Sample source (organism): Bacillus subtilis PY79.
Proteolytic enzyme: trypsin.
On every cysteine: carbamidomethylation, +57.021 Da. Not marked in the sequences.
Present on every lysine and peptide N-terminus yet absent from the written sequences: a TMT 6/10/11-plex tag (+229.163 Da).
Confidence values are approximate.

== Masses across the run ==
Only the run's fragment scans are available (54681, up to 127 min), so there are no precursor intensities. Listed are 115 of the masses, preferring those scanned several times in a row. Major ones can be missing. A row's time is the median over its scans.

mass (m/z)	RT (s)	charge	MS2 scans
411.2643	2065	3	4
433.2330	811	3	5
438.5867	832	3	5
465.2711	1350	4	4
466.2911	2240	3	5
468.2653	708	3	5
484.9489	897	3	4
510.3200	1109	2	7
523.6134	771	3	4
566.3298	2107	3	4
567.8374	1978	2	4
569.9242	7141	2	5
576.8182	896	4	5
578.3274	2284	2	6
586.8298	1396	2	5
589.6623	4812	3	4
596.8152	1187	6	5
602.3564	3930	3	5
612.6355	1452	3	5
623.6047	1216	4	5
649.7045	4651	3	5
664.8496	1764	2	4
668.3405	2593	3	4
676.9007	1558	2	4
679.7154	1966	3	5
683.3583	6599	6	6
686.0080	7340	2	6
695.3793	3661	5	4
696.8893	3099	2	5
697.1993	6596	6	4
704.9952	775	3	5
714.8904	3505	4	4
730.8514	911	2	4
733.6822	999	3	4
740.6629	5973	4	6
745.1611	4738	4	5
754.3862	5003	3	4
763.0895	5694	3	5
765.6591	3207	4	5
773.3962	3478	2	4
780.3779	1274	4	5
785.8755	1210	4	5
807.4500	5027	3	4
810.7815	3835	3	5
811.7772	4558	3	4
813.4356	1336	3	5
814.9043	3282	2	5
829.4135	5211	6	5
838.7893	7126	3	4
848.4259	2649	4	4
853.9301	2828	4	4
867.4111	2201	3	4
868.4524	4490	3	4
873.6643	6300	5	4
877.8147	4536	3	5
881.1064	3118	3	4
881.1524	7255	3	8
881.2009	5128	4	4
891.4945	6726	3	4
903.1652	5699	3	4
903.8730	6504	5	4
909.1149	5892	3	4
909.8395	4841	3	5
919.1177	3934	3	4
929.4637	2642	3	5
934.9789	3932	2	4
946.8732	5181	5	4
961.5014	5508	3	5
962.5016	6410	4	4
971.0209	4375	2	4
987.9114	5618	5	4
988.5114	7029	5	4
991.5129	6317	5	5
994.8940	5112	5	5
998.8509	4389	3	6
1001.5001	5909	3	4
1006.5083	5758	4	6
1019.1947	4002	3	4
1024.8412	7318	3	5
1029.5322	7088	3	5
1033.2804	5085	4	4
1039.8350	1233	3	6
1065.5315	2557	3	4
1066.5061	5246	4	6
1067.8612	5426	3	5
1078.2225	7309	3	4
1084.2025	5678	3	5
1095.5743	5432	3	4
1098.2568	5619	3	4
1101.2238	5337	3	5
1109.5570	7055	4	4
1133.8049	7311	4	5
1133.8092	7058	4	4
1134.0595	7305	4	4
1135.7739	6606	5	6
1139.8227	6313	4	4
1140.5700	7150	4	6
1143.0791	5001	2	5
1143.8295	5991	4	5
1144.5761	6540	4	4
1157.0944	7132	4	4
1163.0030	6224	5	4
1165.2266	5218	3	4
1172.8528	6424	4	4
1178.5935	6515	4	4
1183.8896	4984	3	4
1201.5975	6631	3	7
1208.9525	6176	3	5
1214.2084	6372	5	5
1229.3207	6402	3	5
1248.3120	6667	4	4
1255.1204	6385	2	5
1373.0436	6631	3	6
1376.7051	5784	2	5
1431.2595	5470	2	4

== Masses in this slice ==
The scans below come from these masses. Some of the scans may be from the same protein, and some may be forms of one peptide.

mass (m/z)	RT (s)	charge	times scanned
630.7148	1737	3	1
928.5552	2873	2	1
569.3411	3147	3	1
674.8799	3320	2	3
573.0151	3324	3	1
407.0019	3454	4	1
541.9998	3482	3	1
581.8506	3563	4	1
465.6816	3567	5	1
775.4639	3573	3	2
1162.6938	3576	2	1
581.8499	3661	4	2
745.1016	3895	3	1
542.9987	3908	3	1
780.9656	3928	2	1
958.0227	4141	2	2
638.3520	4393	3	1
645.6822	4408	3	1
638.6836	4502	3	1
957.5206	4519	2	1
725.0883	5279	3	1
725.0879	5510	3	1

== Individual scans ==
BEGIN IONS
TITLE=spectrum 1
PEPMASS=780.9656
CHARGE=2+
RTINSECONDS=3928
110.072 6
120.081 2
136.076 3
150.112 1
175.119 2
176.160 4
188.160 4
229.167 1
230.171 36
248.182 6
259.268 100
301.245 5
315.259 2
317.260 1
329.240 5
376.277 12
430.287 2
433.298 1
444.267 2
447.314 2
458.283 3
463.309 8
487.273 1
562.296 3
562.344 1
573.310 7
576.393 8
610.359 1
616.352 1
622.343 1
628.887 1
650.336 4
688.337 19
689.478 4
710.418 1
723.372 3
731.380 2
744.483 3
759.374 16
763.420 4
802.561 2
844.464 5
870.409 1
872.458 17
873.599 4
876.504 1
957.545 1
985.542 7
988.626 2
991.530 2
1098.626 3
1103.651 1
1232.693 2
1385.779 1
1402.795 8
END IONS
Assignments:
- y1 +K, 376.277
- y2 +S, 463.309
- y3 +L, 576.393
- y4 +I, 689.478
- y5 +L, 802.561
- y6 +A, 873.599
- y7 +D, 988.626
- y8 +D, 1103.651
- y9 +E, 1232.693
- b1 +V, 329.240
- b2 +E, 458.283
- b3 +D, 573.310
- b4 +D, 688.337
- b5 +A, 759.374
- b6 +L, 872.458
- b7 +I, 985.542
- b8 +L, 1098.626
- a1, 301.245
- a2, 430.287
- a5, 731.380
- a6, 844.464
- a7, 957.545
- intact tag, 230.171
Interpretation: VEDDALILSK - 99%
From: Small ribosomal subunit protein bS1 homolog (ypfD, P38494)

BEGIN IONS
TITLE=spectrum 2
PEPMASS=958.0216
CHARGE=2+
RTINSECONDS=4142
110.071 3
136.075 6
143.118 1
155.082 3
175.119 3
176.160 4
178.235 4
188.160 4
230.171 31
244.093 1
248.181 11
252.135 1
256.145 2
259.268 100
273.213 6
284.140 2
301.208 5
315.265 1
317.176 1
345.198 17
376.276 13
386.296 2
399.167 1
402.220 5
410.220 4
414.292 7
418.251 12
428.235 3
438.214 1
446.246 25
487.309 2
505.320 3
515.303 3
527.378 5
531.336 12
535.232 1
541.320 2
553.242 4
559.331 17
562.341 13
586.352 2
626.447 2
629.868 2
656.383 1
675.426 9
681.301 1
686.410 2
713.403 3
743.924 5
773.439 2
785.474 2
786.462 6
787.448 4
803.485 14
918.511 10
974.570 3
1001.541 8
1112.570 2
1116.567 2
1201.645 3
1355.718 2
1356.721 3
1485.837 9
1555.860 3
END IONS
Assignments:
- y1 +K, 376.276
- y2 +E, 505.320
- y3 +G, 562.341
- y4 +I, 675.426
- y5 +Q, 803.485
- y6 +N[Deamidated], 918.511
- y8 +PW, 1201.645
- y10 +PG, 1355.718
- b1 +D, 345.198
- b2 +T, 446.246
- b3 +L, 559.331
- b4 +P, 656.383
- b5 +G, 713.403
- y2-H2O, 487.309
- y5-H2O, 785.474
- y5-NH3, 786.462
- b2-H2O, 428.235
- b3-H2O, 541.320
- a2, 418.251
- a3, 531.336
- internal-PGP, 252.135
- internal-PWN[Deamidated], 399.167
- internal-PGPW, 438.214
- internal-PGPWN[Deamidated], 553.242
- internal-PGPWN[Deamidated]Q, 681.301
- intact tag, 230.171
- y10 M+1, 1356.721
Interpretation: DTLPGPWN[Deamidated]QIGEK via the M+1 peak - 90%
From: Small ribosomal subunit protein bS1 homolog (ypfD, P38494)

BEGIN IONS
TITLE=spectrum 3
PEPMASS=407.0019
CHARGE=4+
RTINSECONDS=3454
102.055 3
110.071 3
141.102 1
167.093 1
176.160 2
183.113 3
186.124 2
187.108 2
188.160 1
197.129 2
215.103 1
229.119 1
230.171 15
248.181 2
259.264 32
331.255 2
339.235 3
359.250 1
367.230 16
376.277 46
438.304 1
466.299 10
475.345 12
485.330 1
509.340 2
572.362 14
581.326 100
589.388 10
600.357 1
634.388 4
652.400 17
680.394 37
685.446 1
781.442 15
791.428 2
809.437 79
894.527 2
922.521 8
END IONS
Assignments:
- y1 +K, 376.277
- y2 +V, 475.345
- y3 +N, 589.388
- b1 +H, 367.230
- b2 +V, 466.299
- b3 +D, 581.326
- b4 +V, 680.394
- b5 +E, 809.437
- b6 +I, 922.521
- y1-NH3, 359.250
- y3-NH3, 572.362
- y4-NH3, 685.446
- b5-H2O, 791.428
- a1, 339.235
- a2, 438.304
- a4, 652.400
- a5, 781.442
- a6, 894.527
- internal-VD-CO, 187.108
- internal-VD, 215.103
- internal-VE, 229.119
- immonium E, 102.055
- immonium H, 110.071
- intact tag, 230.171
Interpretation: HVDVEIINVK via the M+1 peak - 50%; HVDVEILNVK via the M+1 peak - 50%
The sequence fits with Ile and with Leu.
From: Small ribosomal subunit protein bS1 homolog (ypfD, P38494)

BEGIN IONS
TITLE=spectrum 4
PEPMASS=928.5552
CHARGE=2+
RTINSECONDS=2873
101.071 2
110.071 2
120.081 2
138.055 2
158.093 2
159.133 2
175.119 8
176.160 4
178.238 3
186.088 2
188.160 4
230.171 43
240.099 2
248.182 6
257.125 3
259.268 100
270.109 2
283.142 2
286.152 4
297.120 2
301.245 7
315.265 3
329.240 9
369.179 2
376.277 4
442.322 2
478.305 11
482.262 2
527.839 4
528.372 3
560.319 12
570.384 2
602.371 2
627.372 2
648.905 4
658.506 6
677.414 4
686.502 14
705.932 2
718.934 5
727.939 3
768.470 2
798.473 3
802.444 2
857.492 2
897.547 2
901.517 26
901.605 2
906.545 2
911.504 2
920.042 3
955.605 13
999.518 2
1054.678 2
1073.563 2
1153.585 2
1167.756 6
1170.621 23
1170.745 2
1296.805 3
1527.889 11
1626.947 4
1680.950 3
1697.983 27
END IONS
Assignments:
- y1 +R, 175.119
- y5, 560.319
- y7 +LE, 802.444
- y8 +V, 901.517
- y10 +GD, 1073.563
- y11 +P, 1170.621
- y12 +K, 1527.889
- b1 +V, 329.240
- b2 +K, 686.502
- b5 +PGD, 955.605
- b6 +V, 1054.678
- b6(2+), 527.839
- b7 +L, 1167.756
- b8 +E, 1296.805
- b8(2+), 648.905
- b9(2+) +G, 677.414
- b10(2+) +T, 727.939
- y1-NH3, 158.093
- y2-NH3, 286.152
- y9-NH3, 999.518
- y11-NH3, 1153.585
- b10-H2O(2+), 718.934
- b11-H2O(2+), 768.470
- a1, 301.245
- a2, 658.506
- parent-NH3(2+), 920.042
- internal-PGD, 270.109
- internal-PGDV, 369.179
- internal-PGDVL, 482.262
- internal-KPGD, 627.372
- immonium Q, 101.071
- intact tag, 230.171
Interpretation: VKPGDVLEGTVQR - 99%
From: Small ribosomal subunit protein bS1 homolog (ypfD, P38494)

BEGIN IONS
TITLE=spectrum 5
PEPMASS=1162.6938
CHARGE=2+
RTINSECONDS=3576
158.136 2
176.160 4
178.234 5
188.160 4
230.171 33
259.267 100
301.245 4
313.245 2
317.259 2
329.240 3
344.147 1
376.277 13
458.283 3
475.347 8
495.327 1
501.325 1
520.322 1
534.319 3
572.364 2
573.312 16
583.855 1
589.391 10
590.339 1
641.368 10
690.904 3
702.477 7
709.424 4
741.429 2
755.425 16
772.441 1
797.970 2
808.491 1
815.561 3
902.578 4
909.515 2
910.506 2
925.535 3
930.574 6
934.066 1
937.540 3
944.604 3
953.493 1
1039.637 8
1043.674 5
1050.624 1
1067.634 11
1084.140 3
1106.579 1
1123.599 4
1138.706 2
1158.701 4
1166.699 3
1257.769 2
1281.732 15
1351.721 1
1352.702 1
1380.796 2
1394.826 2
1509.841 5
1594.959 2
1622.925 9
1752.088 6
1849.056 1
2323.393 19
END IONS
Assignments:
- y1 +K, 376.277
- y2 +V, 475.347
- y3 +N, 589.391
- y4 +I, 702.477
- y5 +I, 815.561
- y6 +E, 944.604
- y7 +V, 1043.674
- y8 +D, 1158.701
- y9 +V, 1257.769
- y10 +H, 1394.826
- y11 +K, 1752.088
- y12(2+) +D, 934.066
- b1 +V, 329.240
- b2 +E, 458.283
- b3 +D, 573.312
- b4 +K, 930.574
- b5 +H, 1067.634
- b6 +V, 1166.699
- b7 +D, 1281.732
- b7(2+), 641.368
- b8 +V, 1380.796
- b8(2+), 690.904
- b9 +E, 1509.841
- b9(2+), 755.425
- b10 +I, 1622.925
- b12(2+) +IN, 925.535
- y3-NH3, 572.364
- a1, 301.245
- a4, 902.578
- a5, 1039.637
- a6, 1138.706
- internal-DVE, 344.147
- internal-KH, 495.327
- internal-DKHV, 709.424
- intact tag, 230.171
Interpretation: VEDKHVDVEIINVK - 50%; VEDKHVDVEILNVK - 50%
The sequence fits with Ile and with Leu.
From: Small ribosomal subunit protein bS1 homolog (ypfD, P38494)

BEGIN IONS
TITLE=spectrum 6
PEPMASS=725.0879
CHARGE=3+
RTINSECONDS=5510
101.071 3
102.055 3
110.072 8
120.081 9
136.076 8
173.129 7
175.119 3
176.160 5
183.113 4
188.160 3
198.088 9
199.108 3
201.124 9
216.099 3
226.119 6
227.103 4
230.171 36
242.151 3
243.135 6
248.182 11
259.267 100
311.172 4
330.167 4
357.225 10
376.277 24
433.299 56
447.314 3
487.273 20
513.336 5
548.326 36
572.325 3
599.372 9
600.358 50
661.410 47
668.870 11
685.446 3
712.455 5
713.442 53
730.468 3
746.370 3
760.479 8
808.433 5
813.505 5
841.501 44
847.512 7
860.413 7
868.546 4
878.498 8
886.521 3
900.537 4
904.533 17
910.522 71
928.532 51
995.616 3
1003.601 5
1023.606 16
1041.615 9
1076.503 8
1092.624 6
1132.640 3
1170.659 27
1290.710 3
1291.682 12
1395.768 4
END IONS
Assignments:
- y1 +K, 376.277
- y2 +G, 433.299
- y3 +D, 548.326
- y4 +L, 661.410
- y5 +V, 760.479
- y6 +S, 847.512
- y7 +G, 904.533
- y8 +V, 1003.601
- y9 +E, 1132.640
- b2 +QE, 487.273
- b3 +L, 600.358
- b4 +L, 713.442
- b5 +Q, 841.501
- b6 +S, 928.532
- b7 +L, 1041.615
- b8 +E, 1170.659
- y7-H2O, 886.521
- b6-H2O, 910.522
- b7-H2O, 1023.606
- b11-H2O, 1395.768
- a4, 685.446
- a5, 813.505
- a6, 900.537
- internal-SL-CO, 173.129
- internal-SL-H2O, 183.113
- internal-QS-H2O, 198.088
- internal-SL, 201.124
- internal-QS, 216.099
- internal-LQ, 242.151
- internal-EL, 243.135
- internal-SLE, 330.167
- immonium Q, 101.071
- immonium E, 102.055
- intact tag, 230.171
Interpretation: QELLQSLEVGSVLDGK - 99%
From: Small ribosomal subunit protein bS1 homolog (ypfD, P38494)

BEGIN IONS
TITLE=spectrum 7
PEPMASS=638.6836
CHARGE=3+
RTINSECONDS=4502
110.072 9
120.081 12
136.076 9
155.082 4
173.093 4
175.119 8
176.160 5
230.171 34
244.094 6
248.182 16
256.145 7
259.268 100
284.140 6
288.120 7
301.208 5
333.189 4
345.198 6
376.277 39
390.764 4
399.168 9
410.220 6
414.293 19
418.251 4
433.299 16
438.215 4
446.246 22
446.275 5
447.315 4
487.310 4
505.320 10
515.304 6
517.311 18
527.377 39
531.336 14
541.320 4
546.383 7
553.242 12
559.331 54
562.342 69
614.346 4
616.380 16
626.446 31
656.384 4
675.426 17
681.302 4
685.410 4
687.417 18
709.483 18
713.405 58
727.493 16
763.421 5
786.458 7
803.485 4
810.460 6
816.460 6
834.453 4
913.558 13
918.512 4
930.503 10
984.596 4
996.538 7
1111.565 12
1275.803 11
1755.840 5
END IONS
Assignments:
- y1 +K, 376.277
- y2 +E, 505.320
- y3 +G, 562.342
- y4 +I, 675.426
- y5 +Q, 803.485
- y6 +N[Deamidated], 918.512
- b1 +D, 345.198
- b2 +T, 446.246
- b3 +L, 559.331
- b4 +P, 656.384
- b5 +G, 713.405
- b6 +P, 810.460
- b7 +W, 996.538
- b8 +N[Deamidated], 1111.565
- y2-H2O, 487.310
- y5-NH3, 786.458
- b3-H2O, 541.320
- a2, 418.251
- a3, 531.336
- a5, 685.410
- internal-PWN[Deamidated], 399.168
- internal-PGPW, 438.215
- internal-PGPWN[Deamidated], 553.242
- internal-PGPWN[Deamidated]Q, 681.302
- intact tag, 230.171
Interpretation: DTLPGPWN[Deamidated]QIGEK - 99%
From: Small ribosomal subunit protein bS1 homolog (ypfD, P38494)

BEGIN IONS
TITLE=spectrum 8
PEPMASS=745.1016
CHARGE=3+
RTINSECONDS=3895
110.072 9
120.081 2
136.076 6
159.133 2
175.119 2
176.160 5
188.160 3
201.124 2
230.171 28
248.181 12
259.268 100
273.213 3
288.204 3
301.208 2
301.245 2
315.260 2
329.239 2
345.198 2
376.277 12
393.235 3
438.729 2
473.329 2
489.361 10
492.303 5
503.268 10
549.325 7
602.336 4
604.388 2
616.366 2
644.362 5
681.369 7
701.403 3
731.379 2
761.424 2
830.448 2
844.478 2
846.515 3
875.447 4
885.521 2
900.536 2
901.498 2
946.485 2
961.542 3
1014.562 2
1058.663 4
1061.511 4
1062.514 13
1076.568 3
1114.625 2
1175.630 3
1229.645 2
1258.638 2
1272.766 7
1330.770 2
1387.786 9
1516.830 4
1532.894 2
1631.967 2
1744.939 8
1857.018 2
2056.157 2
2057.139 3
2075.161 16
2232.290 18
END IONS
Assignments:
- y1 +K, 376.277
- y2 +L, 489.361
- y3 +D, 604.388
- y5 +EL, 846.515
- y6 +D, 961.542
- y7 +D, 1076.568
- y8 +V, 1175.630
- y9 +K, 1532.894
- y10 +V, 1631.967
- b1 +A, 301.208
- b3 +SD, 503.268
- b4 +V, 602.336
- b5 +V, 701.403
- b6 +K, 1058.663
- b8 +VD, 1272.766
- b9 +D, 1387.786
- b10 +E, 1516.830
- b12 +LD, 1744.939
- a1, 273.213
- intact tag, 230.171
Interpretation: ASDVVKVDDELDLK - 99%
From: Small ribosomal subunit protein bS1 homolog (ypfD, P38494)

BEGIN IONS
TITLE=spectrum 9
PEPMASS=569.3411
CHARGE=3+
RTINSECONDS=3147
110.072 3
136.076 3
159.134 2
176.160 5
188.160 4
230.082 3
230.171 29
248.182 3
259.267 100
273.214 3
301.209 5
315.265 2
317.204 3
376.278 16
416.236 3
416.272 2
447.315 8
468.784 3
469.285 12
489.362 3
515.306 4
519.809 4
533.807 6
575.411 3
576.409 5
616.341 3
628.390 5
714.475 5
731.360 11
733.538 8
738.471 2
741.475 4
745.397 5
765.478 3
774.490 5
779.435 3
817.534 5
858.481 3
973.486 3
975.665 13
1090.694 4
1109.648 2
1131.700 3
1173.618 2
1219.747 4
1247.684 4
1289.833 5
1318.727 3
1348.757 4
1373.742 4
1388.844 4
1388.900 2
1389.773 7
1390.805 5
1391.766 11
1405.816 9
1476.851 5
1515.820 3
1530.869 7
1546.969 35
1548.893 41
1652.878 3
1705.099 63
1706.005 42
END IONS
Assignments:
- y1 +K, 376.278
- y2 +K, 733.538
- y4 +LE, 975.665
- y5 +D, 1090.694
- y6 +E, 1219.747
- y7 +W, 1405.816
- b1 +A, 301.209
- b4 +WED, 731.360
- b6 +LE, 973.486
- a1, 273.214
- intact tag, 230.171
Interpretation: AWEDLEKK - 99%
From: Small ribosomal subunit protein bS1 homolog (ypfD, P38494)

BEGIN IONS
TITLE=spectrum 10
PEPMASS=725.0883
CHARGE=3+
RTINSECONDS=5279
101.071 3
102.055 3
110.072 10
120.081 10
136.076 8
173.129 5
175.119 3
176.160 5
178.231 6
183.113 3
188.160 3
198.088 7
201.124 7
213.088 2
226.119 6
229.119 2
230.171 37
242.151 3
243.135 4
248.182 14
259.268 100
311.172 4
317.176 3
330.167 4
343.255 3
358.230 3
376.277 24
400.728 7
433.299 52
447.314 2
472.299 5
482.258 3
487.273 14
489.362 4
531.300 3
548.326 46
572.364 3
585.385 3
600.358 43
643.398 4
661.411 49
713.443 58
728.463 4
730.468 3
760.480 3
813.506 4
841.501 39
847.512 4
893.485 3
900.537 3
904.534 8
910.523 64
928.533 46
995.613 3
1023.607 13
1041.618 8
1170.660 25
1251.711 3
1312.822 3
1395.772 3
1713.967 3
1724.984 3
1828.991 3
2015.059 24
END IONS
The same precursor as scan 6, but 4 min earlier. The peaks in common include that scan's b8, y1, y2, y3, y4, y5, y6 and y7.
Assignments:
- y1 +K, 376.277
- y2 +G, 433.299
- y3 +D, 548.326
- y4 +L, 661.411
- y5 +V, 760.480
- y6 +S, 847.512
- y7 +G, 904.534
- b1 +Q, 358.230
- b2 +E, 487.273
- b3 +L, 600.358
- b4 +L, 713.443
- b5 +Q, 841.501
- b6 +S, 928.533
- b7 +L, 1041.618
- b8 +E, 1170.660
- y3-NH3, 531.300
- y4-H2O, 643.398
- b6-H2O, 910.523
- b7-H2O, 1023.607
- b9-H2O, 1251.711
- b11-H2O, 1395.772
- a3, 572.364
- a5, 813.506
- a6, 900.537
- internal-SL-CO, 173.129
- internal-SL-H2O, 183.113
- internal-SL, 201.124
- internal-EV, 229.119
- internal-LQ, 242.151
- internal-EL, 243.135
- internal-SLE, 330.167
- immonium Q, 101.071
- immonium E, 102.055
- intact tag, 230.171
Interpretation: QELLQSLEVGSVLDGK - 99%
From: Small ribosomal subunit protein bS1 homolog (ypfD, P38494)

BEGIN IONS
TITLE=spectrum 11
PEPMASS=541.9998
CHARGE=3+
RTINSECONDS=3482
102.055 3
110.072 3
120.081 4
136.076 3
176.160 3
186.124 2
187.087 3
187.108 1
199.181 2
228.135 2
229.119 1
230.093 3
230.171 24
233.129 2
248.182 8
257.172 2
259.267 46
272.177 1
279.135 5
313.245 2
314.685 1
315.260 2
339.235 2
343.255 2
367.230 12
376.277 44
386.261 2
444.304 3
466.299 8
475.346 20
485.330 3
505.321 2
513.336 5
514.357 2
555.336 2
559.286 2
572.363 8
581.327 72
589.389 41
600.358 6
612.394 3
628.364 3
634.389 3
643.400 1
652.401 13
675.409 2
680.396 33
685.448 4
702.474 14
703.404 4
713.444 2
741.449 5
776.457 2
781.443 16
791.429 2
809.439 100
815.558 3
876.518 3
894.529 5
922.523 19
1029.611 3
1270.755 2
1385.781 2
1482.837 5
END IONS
Assignments:
- y1 +K, 376.277
- y2 +V, 475.346
- y3 +N, 589.389
- y4 +I, 702.474
- y5 +I, 815.558
- b1 +H, 367.230
- b2 +V, 466.299
- b3 +D, 581.327
- b4 +V, 680.396
- b5 +E, 809.439
- b6 +I, 922.523
- y3-NH3, 572.363
- y4-NH3, 685.448
- y7-H2O(2+), 513.336
- b5-H2O, 791.429
- a1, 339.235
- a4, 652.401
- a5, 781.443
- a6, 894.529
- internal-IN, 228.135
- internal-VE, 229.119
- immonium E, 102.055
- immonium H, 110.072
- intact tag, 230.171
Interpretation: HVDVEIINVK - 50%; HVDVEILNVK - 50%
The sequence fits with Ile and with Leu.
From: Small ribosomal subunit protein bS1 homolog (ypfD, P38494)

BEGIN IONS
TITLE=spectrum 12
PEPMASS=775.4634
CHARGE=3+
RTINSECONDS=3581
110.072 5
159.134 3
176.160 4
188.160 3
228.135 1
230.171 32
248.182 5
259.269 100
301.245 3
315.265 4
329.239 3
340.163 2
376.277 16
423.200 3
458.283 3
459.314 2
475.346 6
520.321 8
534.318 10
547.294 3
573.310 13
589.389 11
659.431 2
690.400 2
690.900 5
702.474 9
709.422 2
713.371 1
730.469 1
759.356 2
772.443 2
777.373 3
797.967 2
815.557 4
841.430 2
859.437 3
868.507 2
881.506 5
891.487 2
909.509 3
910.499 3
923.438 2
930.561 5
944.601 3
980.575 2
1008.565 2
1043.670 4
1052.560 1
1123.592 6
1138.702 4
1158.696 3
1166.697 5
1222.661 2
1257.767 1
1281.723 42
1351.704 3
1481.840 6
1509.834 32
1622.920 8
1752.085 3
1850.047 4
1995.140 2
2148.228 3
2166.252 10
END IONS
Assignments:
- y1 +K, 376.277
- y2 +V, 475.346
- y3 +N, 589.389
- y4 +I, 702.474
- y5 +I, 815.557
- y6 +E, 944.601
- y7 +V, 1043.670
- y8 +D, 1158.696
- y9 +V, 1257.767
- y11 +KH, 1752.085
- b1 +V, 329.239
- b2 +E, 458.283
- b3 +D, 573.310
- b4 +K, 930.561
- b5(2+) +H, 534.318
- b6 +V, 1166.697
- b7 +D, 1281.723
- b8(2+) +V, 690.900
- b9 +E, 1509.834
- b10 +I, 1622.920
- b11(2+) +I, 868.507
- b12 +N, 1850.047
- a1, 301.245
- a6, 1138.702
- a9, 1481.840
- internal-IN, 228.135
- internal-DKHV, 709.422
- immonium H, 110.072
- intact tag, 230.171
Interpretation: VEDKHVDVEIINVK - 50%; VEDKHVDVEILNVK - 50%
The sequence fits with Ile and with Leu.
From: Small ribosomal subunit protein bS1 homolog (ypfD, P38494)

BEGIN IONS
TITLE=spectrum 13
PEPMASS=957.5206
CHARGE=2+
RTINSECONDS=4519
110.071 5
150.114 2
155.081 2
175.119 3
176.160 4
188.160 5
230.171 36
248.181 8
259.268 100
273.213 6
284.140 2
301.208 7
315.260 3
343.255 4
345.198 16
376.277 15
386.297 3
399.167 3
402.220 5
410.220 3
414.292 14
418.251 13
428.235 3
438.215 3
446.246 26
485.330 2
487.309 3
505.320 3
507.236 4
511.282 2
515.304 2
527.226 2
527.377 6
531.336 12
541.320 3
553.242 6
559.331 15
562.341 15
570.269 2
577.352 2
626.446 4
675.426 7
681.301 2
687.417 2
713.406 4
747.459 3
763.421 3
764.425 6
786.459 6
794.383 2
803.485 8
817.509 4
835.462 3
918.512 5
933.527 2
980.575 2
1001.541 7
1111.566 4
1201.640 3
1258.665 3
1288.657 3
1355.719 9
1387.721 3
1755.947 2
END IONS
Same neutral mass as scan 7, at another charge and at about the same time. The peaks in common include scan 7's b5, b8, y1, y2, y3, y4, y5 and y6.
Assignments:
- y1 +K, 376.277
- y2 +E, 505.320
- y3 +G, 562.341
- y4 +I, 675.426
- y5 +Q, 803.485
- y6 +N[Deamidated], 918.512
- y8 +PW, 1201.640
- y9 +G, 1258.665
- y10 +P, 1355.719
- b1 +D, 345.198
- b2 +T, 446.246
- b3 +L, 559.331
- b5 +PG, 713.406
- b8 +PWN[Deamidated], 1111.566
- y2-H2O, 487.309
- y5-NH3, 786.459
- b2-H2O, 428.235
- b3-H2O, 541.320
- a2, 418.251
- a3, 531.336
- internal-PWN[Deamidated], 399.167
- internal-PGPW, 438.215
- internal-PWN[Deamidated]Q, 527.226
- internal-PGPWN[Deamidated], 553.242
- internal-PGPWN[Deamidated]Q, 681.301
- intact tag, 230.171
Interpretation: DTLPGPWN[Deamidated]QIGEK - 99%
From: Small ribosomal subunit protein bS1 homolog (ypfD, P38494)

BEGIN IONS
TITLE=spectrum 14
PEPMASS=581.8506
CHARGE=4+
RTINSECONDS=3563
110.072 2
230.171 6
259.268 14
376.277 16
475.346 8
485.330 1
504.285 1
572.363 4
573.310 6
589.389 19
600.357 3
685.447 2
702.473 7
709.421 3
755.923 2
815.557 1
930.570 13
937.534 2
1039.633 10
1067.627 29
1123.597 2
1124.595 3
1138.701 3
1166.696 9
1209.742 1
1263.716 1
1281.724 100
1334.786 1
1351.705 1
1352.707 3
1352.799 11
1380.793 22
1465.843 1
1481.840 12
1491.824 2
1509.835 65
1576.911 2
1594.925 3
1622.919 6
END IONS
Assignments:
- y1 +K, 376.277
- y2 +V, 475.346
- y3 +N, 589.389
- y4 +I, 702.473
- y5 +I, 815.557
- b3 +VED, 573.310
- b4 +K, 930.570
- b5 +H, 1067.627
- b6 +V, 1166.696
- b7 +D, 1281.724
- b8 +V, 1380.793
- b9 +E, 1509.835
- b10 +I, 1622.919
- y3-NH3, 572.363
- y4-NH3, 685.447
- b7-H2O, 1263.716
- b9-H2O, 1491.824
- a5, 1039.633
- a6, 1138.701
- a8, 1352.799
- a9, 1481.840
- a10, 1594.925
- internal-DKHV, 709.421
- immonium H, 110.072
- intact tag, 230.171
Interpretation: VEDKHVDVEIINVK - 50%; VEDKHVDVEILNVK - 50%
The sequence fits with Ile and with Leu.
From: Small ribosomal subunit protein bS1 homolog (ypfD, P38494)

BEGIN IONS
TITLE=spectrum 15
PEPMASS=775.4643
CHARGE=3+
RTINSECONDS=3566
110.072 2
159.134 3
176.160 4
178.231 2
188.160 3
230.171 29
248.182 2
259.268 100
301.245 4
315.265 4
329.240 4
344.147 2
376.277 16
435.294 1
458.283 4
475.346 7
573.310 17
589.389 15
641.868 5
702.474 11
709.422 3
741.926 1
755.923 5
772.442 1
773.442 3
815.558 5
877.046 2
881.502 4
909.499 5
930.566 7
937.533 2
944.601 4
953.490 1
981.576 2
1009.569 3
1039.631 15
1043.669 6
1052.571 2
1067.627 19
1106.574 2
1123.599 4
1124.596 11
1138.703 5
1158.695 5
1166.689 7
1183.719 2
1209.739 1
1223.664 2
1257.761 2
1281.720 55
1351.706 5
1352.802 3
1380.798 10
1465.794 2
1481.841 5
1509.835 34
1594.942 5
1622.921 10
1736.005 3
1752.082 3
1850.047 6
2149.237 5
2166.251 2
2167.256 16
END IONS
Assignments:
- y1 +K, 376.277
- y2 +V, 475.346
- y3 +N, 589.389
- y4 +I, 702.474
- y5 +I, 815.558
- y6 +E, 944.601
- y7 +V, 1043.669
- y8 +D, 1158.695
- y9 +V, 1257.761
- y11 +KH, 1752.082
- b1 +V, 329.240
- b2 +E, 458.283
- b3 +D, 573.310
- b4 +K, 930.566
- b5 +H, 1067.627
- b6 +V, 1166.689
- b7 +D, 1281.720
- b8 +V, 1380.798
- b9 +E, 1509.835
- b10 +I, 1622.921
- b11 +I, 1736.005
- b12 +N, 1850.047
- a1, 301.245
- a5, 1039.631
- a6, 1138.703
- a8, 1352.802
- a9, 1481.841
- internal-DVE, 344.147
- internal-DKHV, 709.422
- immonium H, 110.072
- intact tag, 230.171
Interpretation: VEDKHVDVEIINVK - 50%; VEDKHVDVEILNVK - 50%
The sequence fits with Ile and with Leu.
From: Small ribosomal subunit protein bS1 homolog (ypfD, P38494)

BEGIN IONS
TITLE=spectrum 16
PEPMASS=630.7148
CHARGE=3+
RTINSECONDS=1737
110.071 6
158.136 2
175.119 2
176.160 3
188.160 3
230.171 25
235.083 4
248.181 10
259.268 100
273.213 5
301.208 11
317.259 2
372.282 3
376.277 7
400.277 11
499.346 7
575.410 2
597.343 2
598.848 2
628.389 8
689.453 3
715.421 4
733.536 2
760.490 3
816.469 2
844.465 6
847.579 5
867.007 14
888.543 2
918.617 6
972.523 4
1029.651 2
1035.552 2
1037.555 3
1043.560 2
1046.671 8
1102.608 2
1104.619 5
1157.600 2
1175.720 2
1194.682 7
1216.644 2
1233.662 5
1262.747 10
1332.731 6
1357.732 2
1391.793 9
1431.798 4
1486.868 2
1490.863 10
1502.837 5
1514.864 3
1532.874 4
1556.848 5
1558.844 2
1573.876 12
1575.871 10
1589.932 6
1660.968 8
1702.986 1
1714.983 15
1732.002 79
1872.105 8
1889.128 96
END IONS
Assignments:
- y1 +K, 376.277
- y2 +K, 733.536
- y3 +N, 847.579
- y4 +A, 918.617
- y5 +Q, 1046.671
- y6 +E, 1175.720
- y7 +S, 1262.747
- y8 +E, 1391.793
- y9 +V, 1490.863
- y10 +V, 1589.932
- b1 +A, 301.208
- b2 +V, 400.277
- b3 +V, 499.346
- b4 +E, 628.389
- b5 +S, 715.421
- b6 +E, 844.465
- b7 +Q, 972.523
- b8 +A, 1043.560
- b9 +N, 1157.600
- b10 +K, 1514.864
- y5-NH3, 1029.651
- a1, 273.213
- a2, 372.282
- a6, 816.469
- a10, 1486.868
- intact tag, 230.171
Interpretation: AVVESEQANKK - 99%
From: Small ribosomal subunit protein bS1 homolog (ypfD, P38494)

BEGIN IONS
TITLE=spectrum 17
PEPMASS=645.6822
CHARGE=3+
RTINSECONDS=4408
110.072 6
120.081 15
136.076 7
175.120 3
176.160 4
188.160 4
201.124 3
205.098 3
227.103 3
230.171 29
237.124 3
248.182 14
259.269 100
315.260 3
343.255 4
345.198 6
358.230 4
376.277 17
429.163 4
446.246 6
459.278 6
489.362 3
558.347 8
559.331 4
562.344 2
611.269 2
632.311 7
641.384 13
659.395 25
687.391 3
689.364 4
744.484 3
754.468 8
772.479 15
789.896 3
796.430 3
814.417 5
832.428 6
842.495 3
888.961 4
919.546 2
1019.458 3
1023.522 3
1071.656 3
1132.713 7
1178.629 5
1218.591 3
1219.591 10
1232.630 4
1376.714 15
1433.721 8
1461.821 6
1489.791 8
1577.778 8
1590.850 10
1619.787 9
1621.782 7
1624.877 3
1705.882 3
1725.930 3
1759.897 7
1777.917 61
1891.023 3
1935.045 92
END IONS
Assignments: no assignments
Interpretation: unassigned

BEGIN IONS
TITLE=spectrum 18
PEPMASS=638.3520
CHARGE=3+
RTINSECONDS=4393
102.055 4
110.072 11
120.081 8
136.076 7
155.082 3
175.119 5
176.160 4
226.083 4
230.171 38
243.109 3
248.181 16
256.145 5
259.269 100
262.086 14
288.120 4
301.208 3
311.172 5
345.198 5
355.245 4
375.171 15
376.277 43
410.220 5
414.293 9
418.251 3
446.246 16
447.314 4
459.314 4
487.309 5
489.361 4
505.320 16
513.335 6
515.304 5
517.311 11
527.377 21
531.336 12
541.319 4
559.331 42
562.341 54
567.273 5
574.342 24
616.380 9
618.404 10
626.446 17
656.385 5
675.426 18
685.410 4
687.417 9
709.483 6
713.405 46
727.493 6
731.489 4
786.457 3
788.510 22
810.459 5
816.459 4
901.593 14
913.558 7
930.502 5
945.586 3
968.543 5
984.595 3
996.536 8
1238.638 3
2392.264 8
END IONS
Compared with scan 13, the neutral mass is about 0.99 Da lighter. Shared peaks include that scan's b1, b2, b3, b5, y1, y2, y3 and y4.
Assignments:
- y1 +K, 376.277
- y2 +E, 505.320
- y3 +G, 562.341
- y4 +I, 675.426
- b1 +D, 345.198
- b2 +T, 446.246
- b3 +L, 559.331
- b4 +P, 656.385
- b5 +G, 713.405
- b6 +P, 810.459
- b7 +W, 996.536
- b9 +NQ, 1238.638
- y2-H2O, 487.309
- y5-NH3, 786.457
- b3-H2O, 541.319
- a2, 418.251
- a3, 531.336
- a5, 685.410
- a7, 968.543
- immonium E, 102.055
- intact tag, 230.171
Interpretation: DTLPGPWNQIGEK - 90%
From: Small ribosomal subunit protein bS1 homolog (ypfD, P38494)

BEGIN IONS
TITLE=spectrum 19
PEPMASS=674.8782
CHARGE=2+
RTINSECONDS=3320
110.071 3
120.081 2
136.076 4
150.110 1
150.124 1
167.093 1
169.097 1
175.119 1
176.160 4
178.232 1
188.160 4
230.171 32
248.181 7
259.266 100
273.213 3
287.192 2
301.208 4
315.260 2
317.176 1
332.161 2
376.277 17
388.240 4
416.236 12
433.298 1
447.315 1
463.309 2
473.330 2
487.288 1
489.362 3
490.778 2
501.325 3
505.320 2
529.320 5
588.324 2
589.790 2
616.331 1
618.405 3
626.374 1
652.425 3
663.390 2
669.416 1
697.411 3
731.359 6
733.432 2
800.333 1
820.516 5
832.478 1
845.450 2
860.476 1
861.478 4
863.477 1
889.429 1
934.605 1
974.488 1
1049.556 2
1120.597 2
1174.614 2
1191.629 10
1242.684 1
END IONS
Relative to scan 9, the neutral mass is about 357.26 Da lighter. The peaks in common include that scan's b1, b4 and y1. Moved by the same mass: that scan's y4 to 618.405 (y3 here), y5 to 733.432 (y4 here).
Assignments:
- y1 +K, 376.277
- y2 +E, 505.320
- y3 +L, 618.405
- y4 +D, 733.432
- b1 +A, 301.208
- b2 +W, 487.288
- b3 +E, 616.331
- b4 +D, 731.359
- y5-NH3, 845.450
- a1, 273.213
- intact tag, 230.171
Interpretation: AWEDLEK - 90%
From: Small ribosomal subunit protein bS1 homolog (ypfD, P38494)

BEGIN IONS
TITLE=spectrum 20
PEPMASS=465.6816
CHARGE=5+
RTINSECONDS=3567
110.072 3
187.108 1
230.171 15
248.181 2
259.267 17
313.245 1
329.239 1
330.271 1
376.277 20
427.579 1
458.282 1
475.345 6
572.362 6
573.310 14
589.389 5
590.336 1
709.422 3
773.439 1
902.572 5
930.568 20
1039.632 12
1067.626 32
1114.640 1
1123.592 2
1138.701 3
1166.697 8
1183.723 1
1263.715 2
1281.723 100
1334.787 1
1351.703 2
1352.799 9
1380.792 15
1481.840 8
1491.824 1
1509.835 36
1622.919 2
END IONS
Assignments:
- y1 +K, 376.277
- y2 +V, 475.345
- y3 +N, 589.389
- b1 +V, 329.239
- b2 +E, 458.282
- b3 +D, 573.310
- b4 +K, 930.568
- b5 +H, 1067.626
- b6 +V, 1166.697
- b7 +D, 1281.723
- b8 +V, 1380.792
- b9 +E, 1509.835
- b10 +I, 1622.919
- y3-NH3, 572.362
- b7-H2O, 1263.715
- b9-H2O, 1491.824
- a4, 902.572
- a5, 1039.632
- a6, 1138.701
- a8, 1352.799
- a9, 1481.840
- internal-DKHV, 709.422
- immonium H, 110.072
- intact tag, 230.171
Interpretation: VEDKHVDVEIINVK - 50%; VEDKHVDVEILNVK - 50%
The sequence fits with Ile and with Leu.
From: Small ribosomal subunit protein bS1 homolog (ypfD, P38494)

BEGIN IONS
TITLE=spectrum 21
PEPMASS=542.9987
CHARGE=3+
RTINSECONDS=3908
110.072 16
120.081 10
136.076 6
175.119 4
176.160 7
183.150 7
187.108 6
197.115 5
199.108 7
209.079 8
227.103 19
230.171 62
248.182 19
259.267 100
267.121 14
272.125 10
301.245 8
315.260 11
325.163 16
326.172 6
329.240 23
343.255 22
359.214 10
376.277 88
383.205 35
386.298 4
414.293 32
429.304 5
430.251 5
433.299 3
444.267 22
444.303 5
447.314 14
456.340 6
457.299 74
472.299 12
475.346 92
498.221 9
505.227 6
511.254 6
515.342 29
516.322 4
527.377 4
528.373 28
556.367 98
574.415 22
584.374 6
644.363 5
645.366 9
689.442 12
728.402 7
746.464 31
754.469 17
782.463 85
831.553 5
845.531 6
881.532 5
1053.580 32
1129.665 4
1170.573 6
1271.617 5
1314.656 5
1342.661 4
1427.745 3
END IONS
Assignments:
- y1 +K, 376.277
- y2 +V, 475.346
- y3 +V, 574.415
- y4 +D, 689.442
- y5 +G, 746.464
- y6 +V, 845.531
- b1 +V, 329.240
- b2 +Q, 457.299
- b3 +V, 556.367
- b5 +PE, 782.463
- b6 +V, 881.532
- b8 +GD, 1053.580
- a1, 301.245
- a2, 429.304
- a3, 528.373
- a5, 754.469
- internal-PE-CO, 199.108
- internal-PE, 227.103
- internal-VGD, 272.125
- internal-VPE, 326.172
- internal-PEVGD, 498.221
- intact tag, 230.171
Interpretation: VQVPEVGDVVK - 99%
From: Small ribosomal subunit protein bS1 homolog (ypfD, P38494)

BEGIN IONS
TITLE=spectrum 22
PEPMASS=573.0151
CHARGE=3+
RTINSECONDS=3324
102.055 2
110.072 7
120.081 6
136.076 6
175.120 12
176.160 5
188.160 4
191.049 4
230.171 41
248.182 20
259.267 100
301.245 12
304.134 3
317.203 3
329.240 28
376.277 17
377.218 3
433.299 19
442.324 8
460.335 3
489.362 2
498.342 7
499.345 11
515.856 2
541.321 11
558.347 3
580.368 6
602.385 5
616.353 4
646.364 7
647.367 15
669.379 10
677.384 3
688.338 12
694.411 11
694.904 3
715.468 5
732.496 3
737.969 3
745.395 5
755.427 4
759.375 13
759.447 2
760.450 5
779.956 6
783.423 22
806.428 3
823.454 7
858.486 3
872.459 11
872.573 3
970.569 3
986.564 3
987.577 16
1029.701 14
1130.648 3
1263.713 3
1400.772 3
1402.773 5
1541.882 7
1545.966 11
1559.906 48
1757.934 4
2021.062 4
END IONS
Relative to scan 1, the neutral mass is about 156.11 Da heavier. Shared peaks include scan 1's b1, b4, b5 and b6. Moved by the same mass: scan 1's y3 to 732.496 (y4 here), y6 to 1029.701 (y7 here).
Assignments:
- y1 +R, 175.120
- y4 +LSK, 732.496
- y7 +ALI, 1029.701
- y10(2+) +EDD, 694.904
- b1 +V, 329.240
- b4 +EDD, 688.338
- b5 +A, 759.375
- b6 +L, 872.459
- y3-NH3, 602.385
- y4-NH3, 715.468
- a1, 301.245
- immonium E, 102.055
- intact tag, 230.171
Interpretation: VEDDALILSKR - 99%
From: Small ribosomal subunit protein bS1 homolog (ypfD, P38494)

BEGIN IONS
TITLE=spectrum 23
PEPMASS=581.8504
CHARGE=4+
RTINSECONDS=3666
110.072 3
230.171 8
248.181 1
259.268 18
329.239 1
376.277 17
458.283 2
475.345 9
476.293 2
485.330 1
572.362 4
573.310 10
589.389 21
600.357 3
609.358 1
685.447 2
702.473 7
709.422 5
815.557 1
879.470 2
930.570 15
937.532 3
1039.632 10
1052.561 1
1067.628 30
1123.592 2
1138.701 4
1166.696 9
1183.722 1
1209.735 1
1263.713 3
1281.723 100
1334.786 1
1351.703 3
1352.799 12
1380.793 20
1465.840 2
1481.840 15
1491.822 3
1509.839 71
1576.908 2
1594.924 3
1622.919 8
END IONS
Assignments:
- y1 +K, 376.277
- y2 +V, 475.345
- y3 +N, 589.389
- y4 +I, 702.473
- y5 +I, 815.557
- b1 +V, 329.239
- b2 +E, 458.283
- b3 +D, 573.310
- b4 +K, 930.570
- b5 +H, 1067.628
- b6 +V, 1166.696
- b7 +D, 1281.723
- b8 +V, 1380.793
- b9 +E, 1509.839
- b10 +I, 1622.919
- y3-NH3, 572.362
- y4-NH3, 685.447
- b7-H2O, 1263.713
- b9-H2O, 1491.822
- a5, 1039.632
- a6, 1138.701
- a8, 1352.799
- a9, 1481.840
- a10, 1594.924
- internal-DKHV, 709.422
- immonium H, 110.072
- intact tag, 230.171
Interpretation: VEDKHVDVEIINVK - 50%; VEDKHVDVEILNVK - 50%
The sequence fits with Ile and with Leu.
From: Small ribosomal subunit protein bS1 homolog (ypfD, P38494)

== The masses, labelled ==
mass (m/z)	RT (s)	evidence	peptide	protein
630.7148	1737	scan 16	AVVESEQANKK	ypfD
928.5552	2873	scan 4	VKPGDVLEGTVQR	ypfD
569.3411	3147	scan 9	AWEDLEKK	ypfD
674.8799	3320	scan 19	AWEDLEK	ypfD
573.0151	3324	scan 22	VEDDALILSKR	ypfD
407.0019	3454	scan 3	HVDVEIINVK via the M+1 peak (I or L uncertain)	ypfD
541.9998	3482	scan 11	HVDVEIINVK (I or L uncertain)	ypfD
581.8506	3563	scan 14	VEDKHVDVEIINVK (I or L uncertain)	ypfD
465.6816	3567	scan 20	VEDKHVDVEIINVK (I or L uncertain)	ypfD
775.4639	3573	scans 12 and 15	VEDKHVDVEIINVK (I or L uncertain)	ypfD
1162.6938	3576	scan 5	VEDKHVDVEIINVK (I or L uncertain)	ypfD
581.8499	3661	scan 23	VEDKHVDVEIINVK (I or L uncertain)	ypfD
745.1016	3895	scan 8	ASDVVKVDDELDLK	ypfD
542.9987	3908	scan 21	VQVPEVGDVVK	ypfD
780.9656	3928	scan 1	VEDDALILSK	ypfD
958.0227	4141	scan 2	DTLPGPWN[Deamidated]QIGEK via the M+1 peak	ypfD
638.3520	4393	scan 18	DTLPGPWNQIGEK	ypfD
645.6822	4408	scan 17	not assigned	-
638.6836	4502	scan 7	DTLPGPWN[Deamidated]QIGEK	ypfD
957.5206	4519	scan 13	DTLPGPWN[Deamidated]QIGEK	ypfD
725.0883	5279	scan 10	QELLQSLEVGSVLDGK	ypfD
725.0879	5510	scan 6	QELLQSLEVGSVLDGK	ypfD

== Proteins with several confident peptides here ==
- Scans 1, 2, 3, 4, 5, 6, 7, 8, 9, 10, 11, 12, 13, 14, 15, 16, 18, 19, 20, 21, 22 and 23: 12 peptides of Small ribosomal subunit protein bS1 homolog (ypfD, P38494). These scans cover residues 10-20, 26-39, 57-70, 74-84, 91-98, 168-194 and 257-282 of its 382 residues.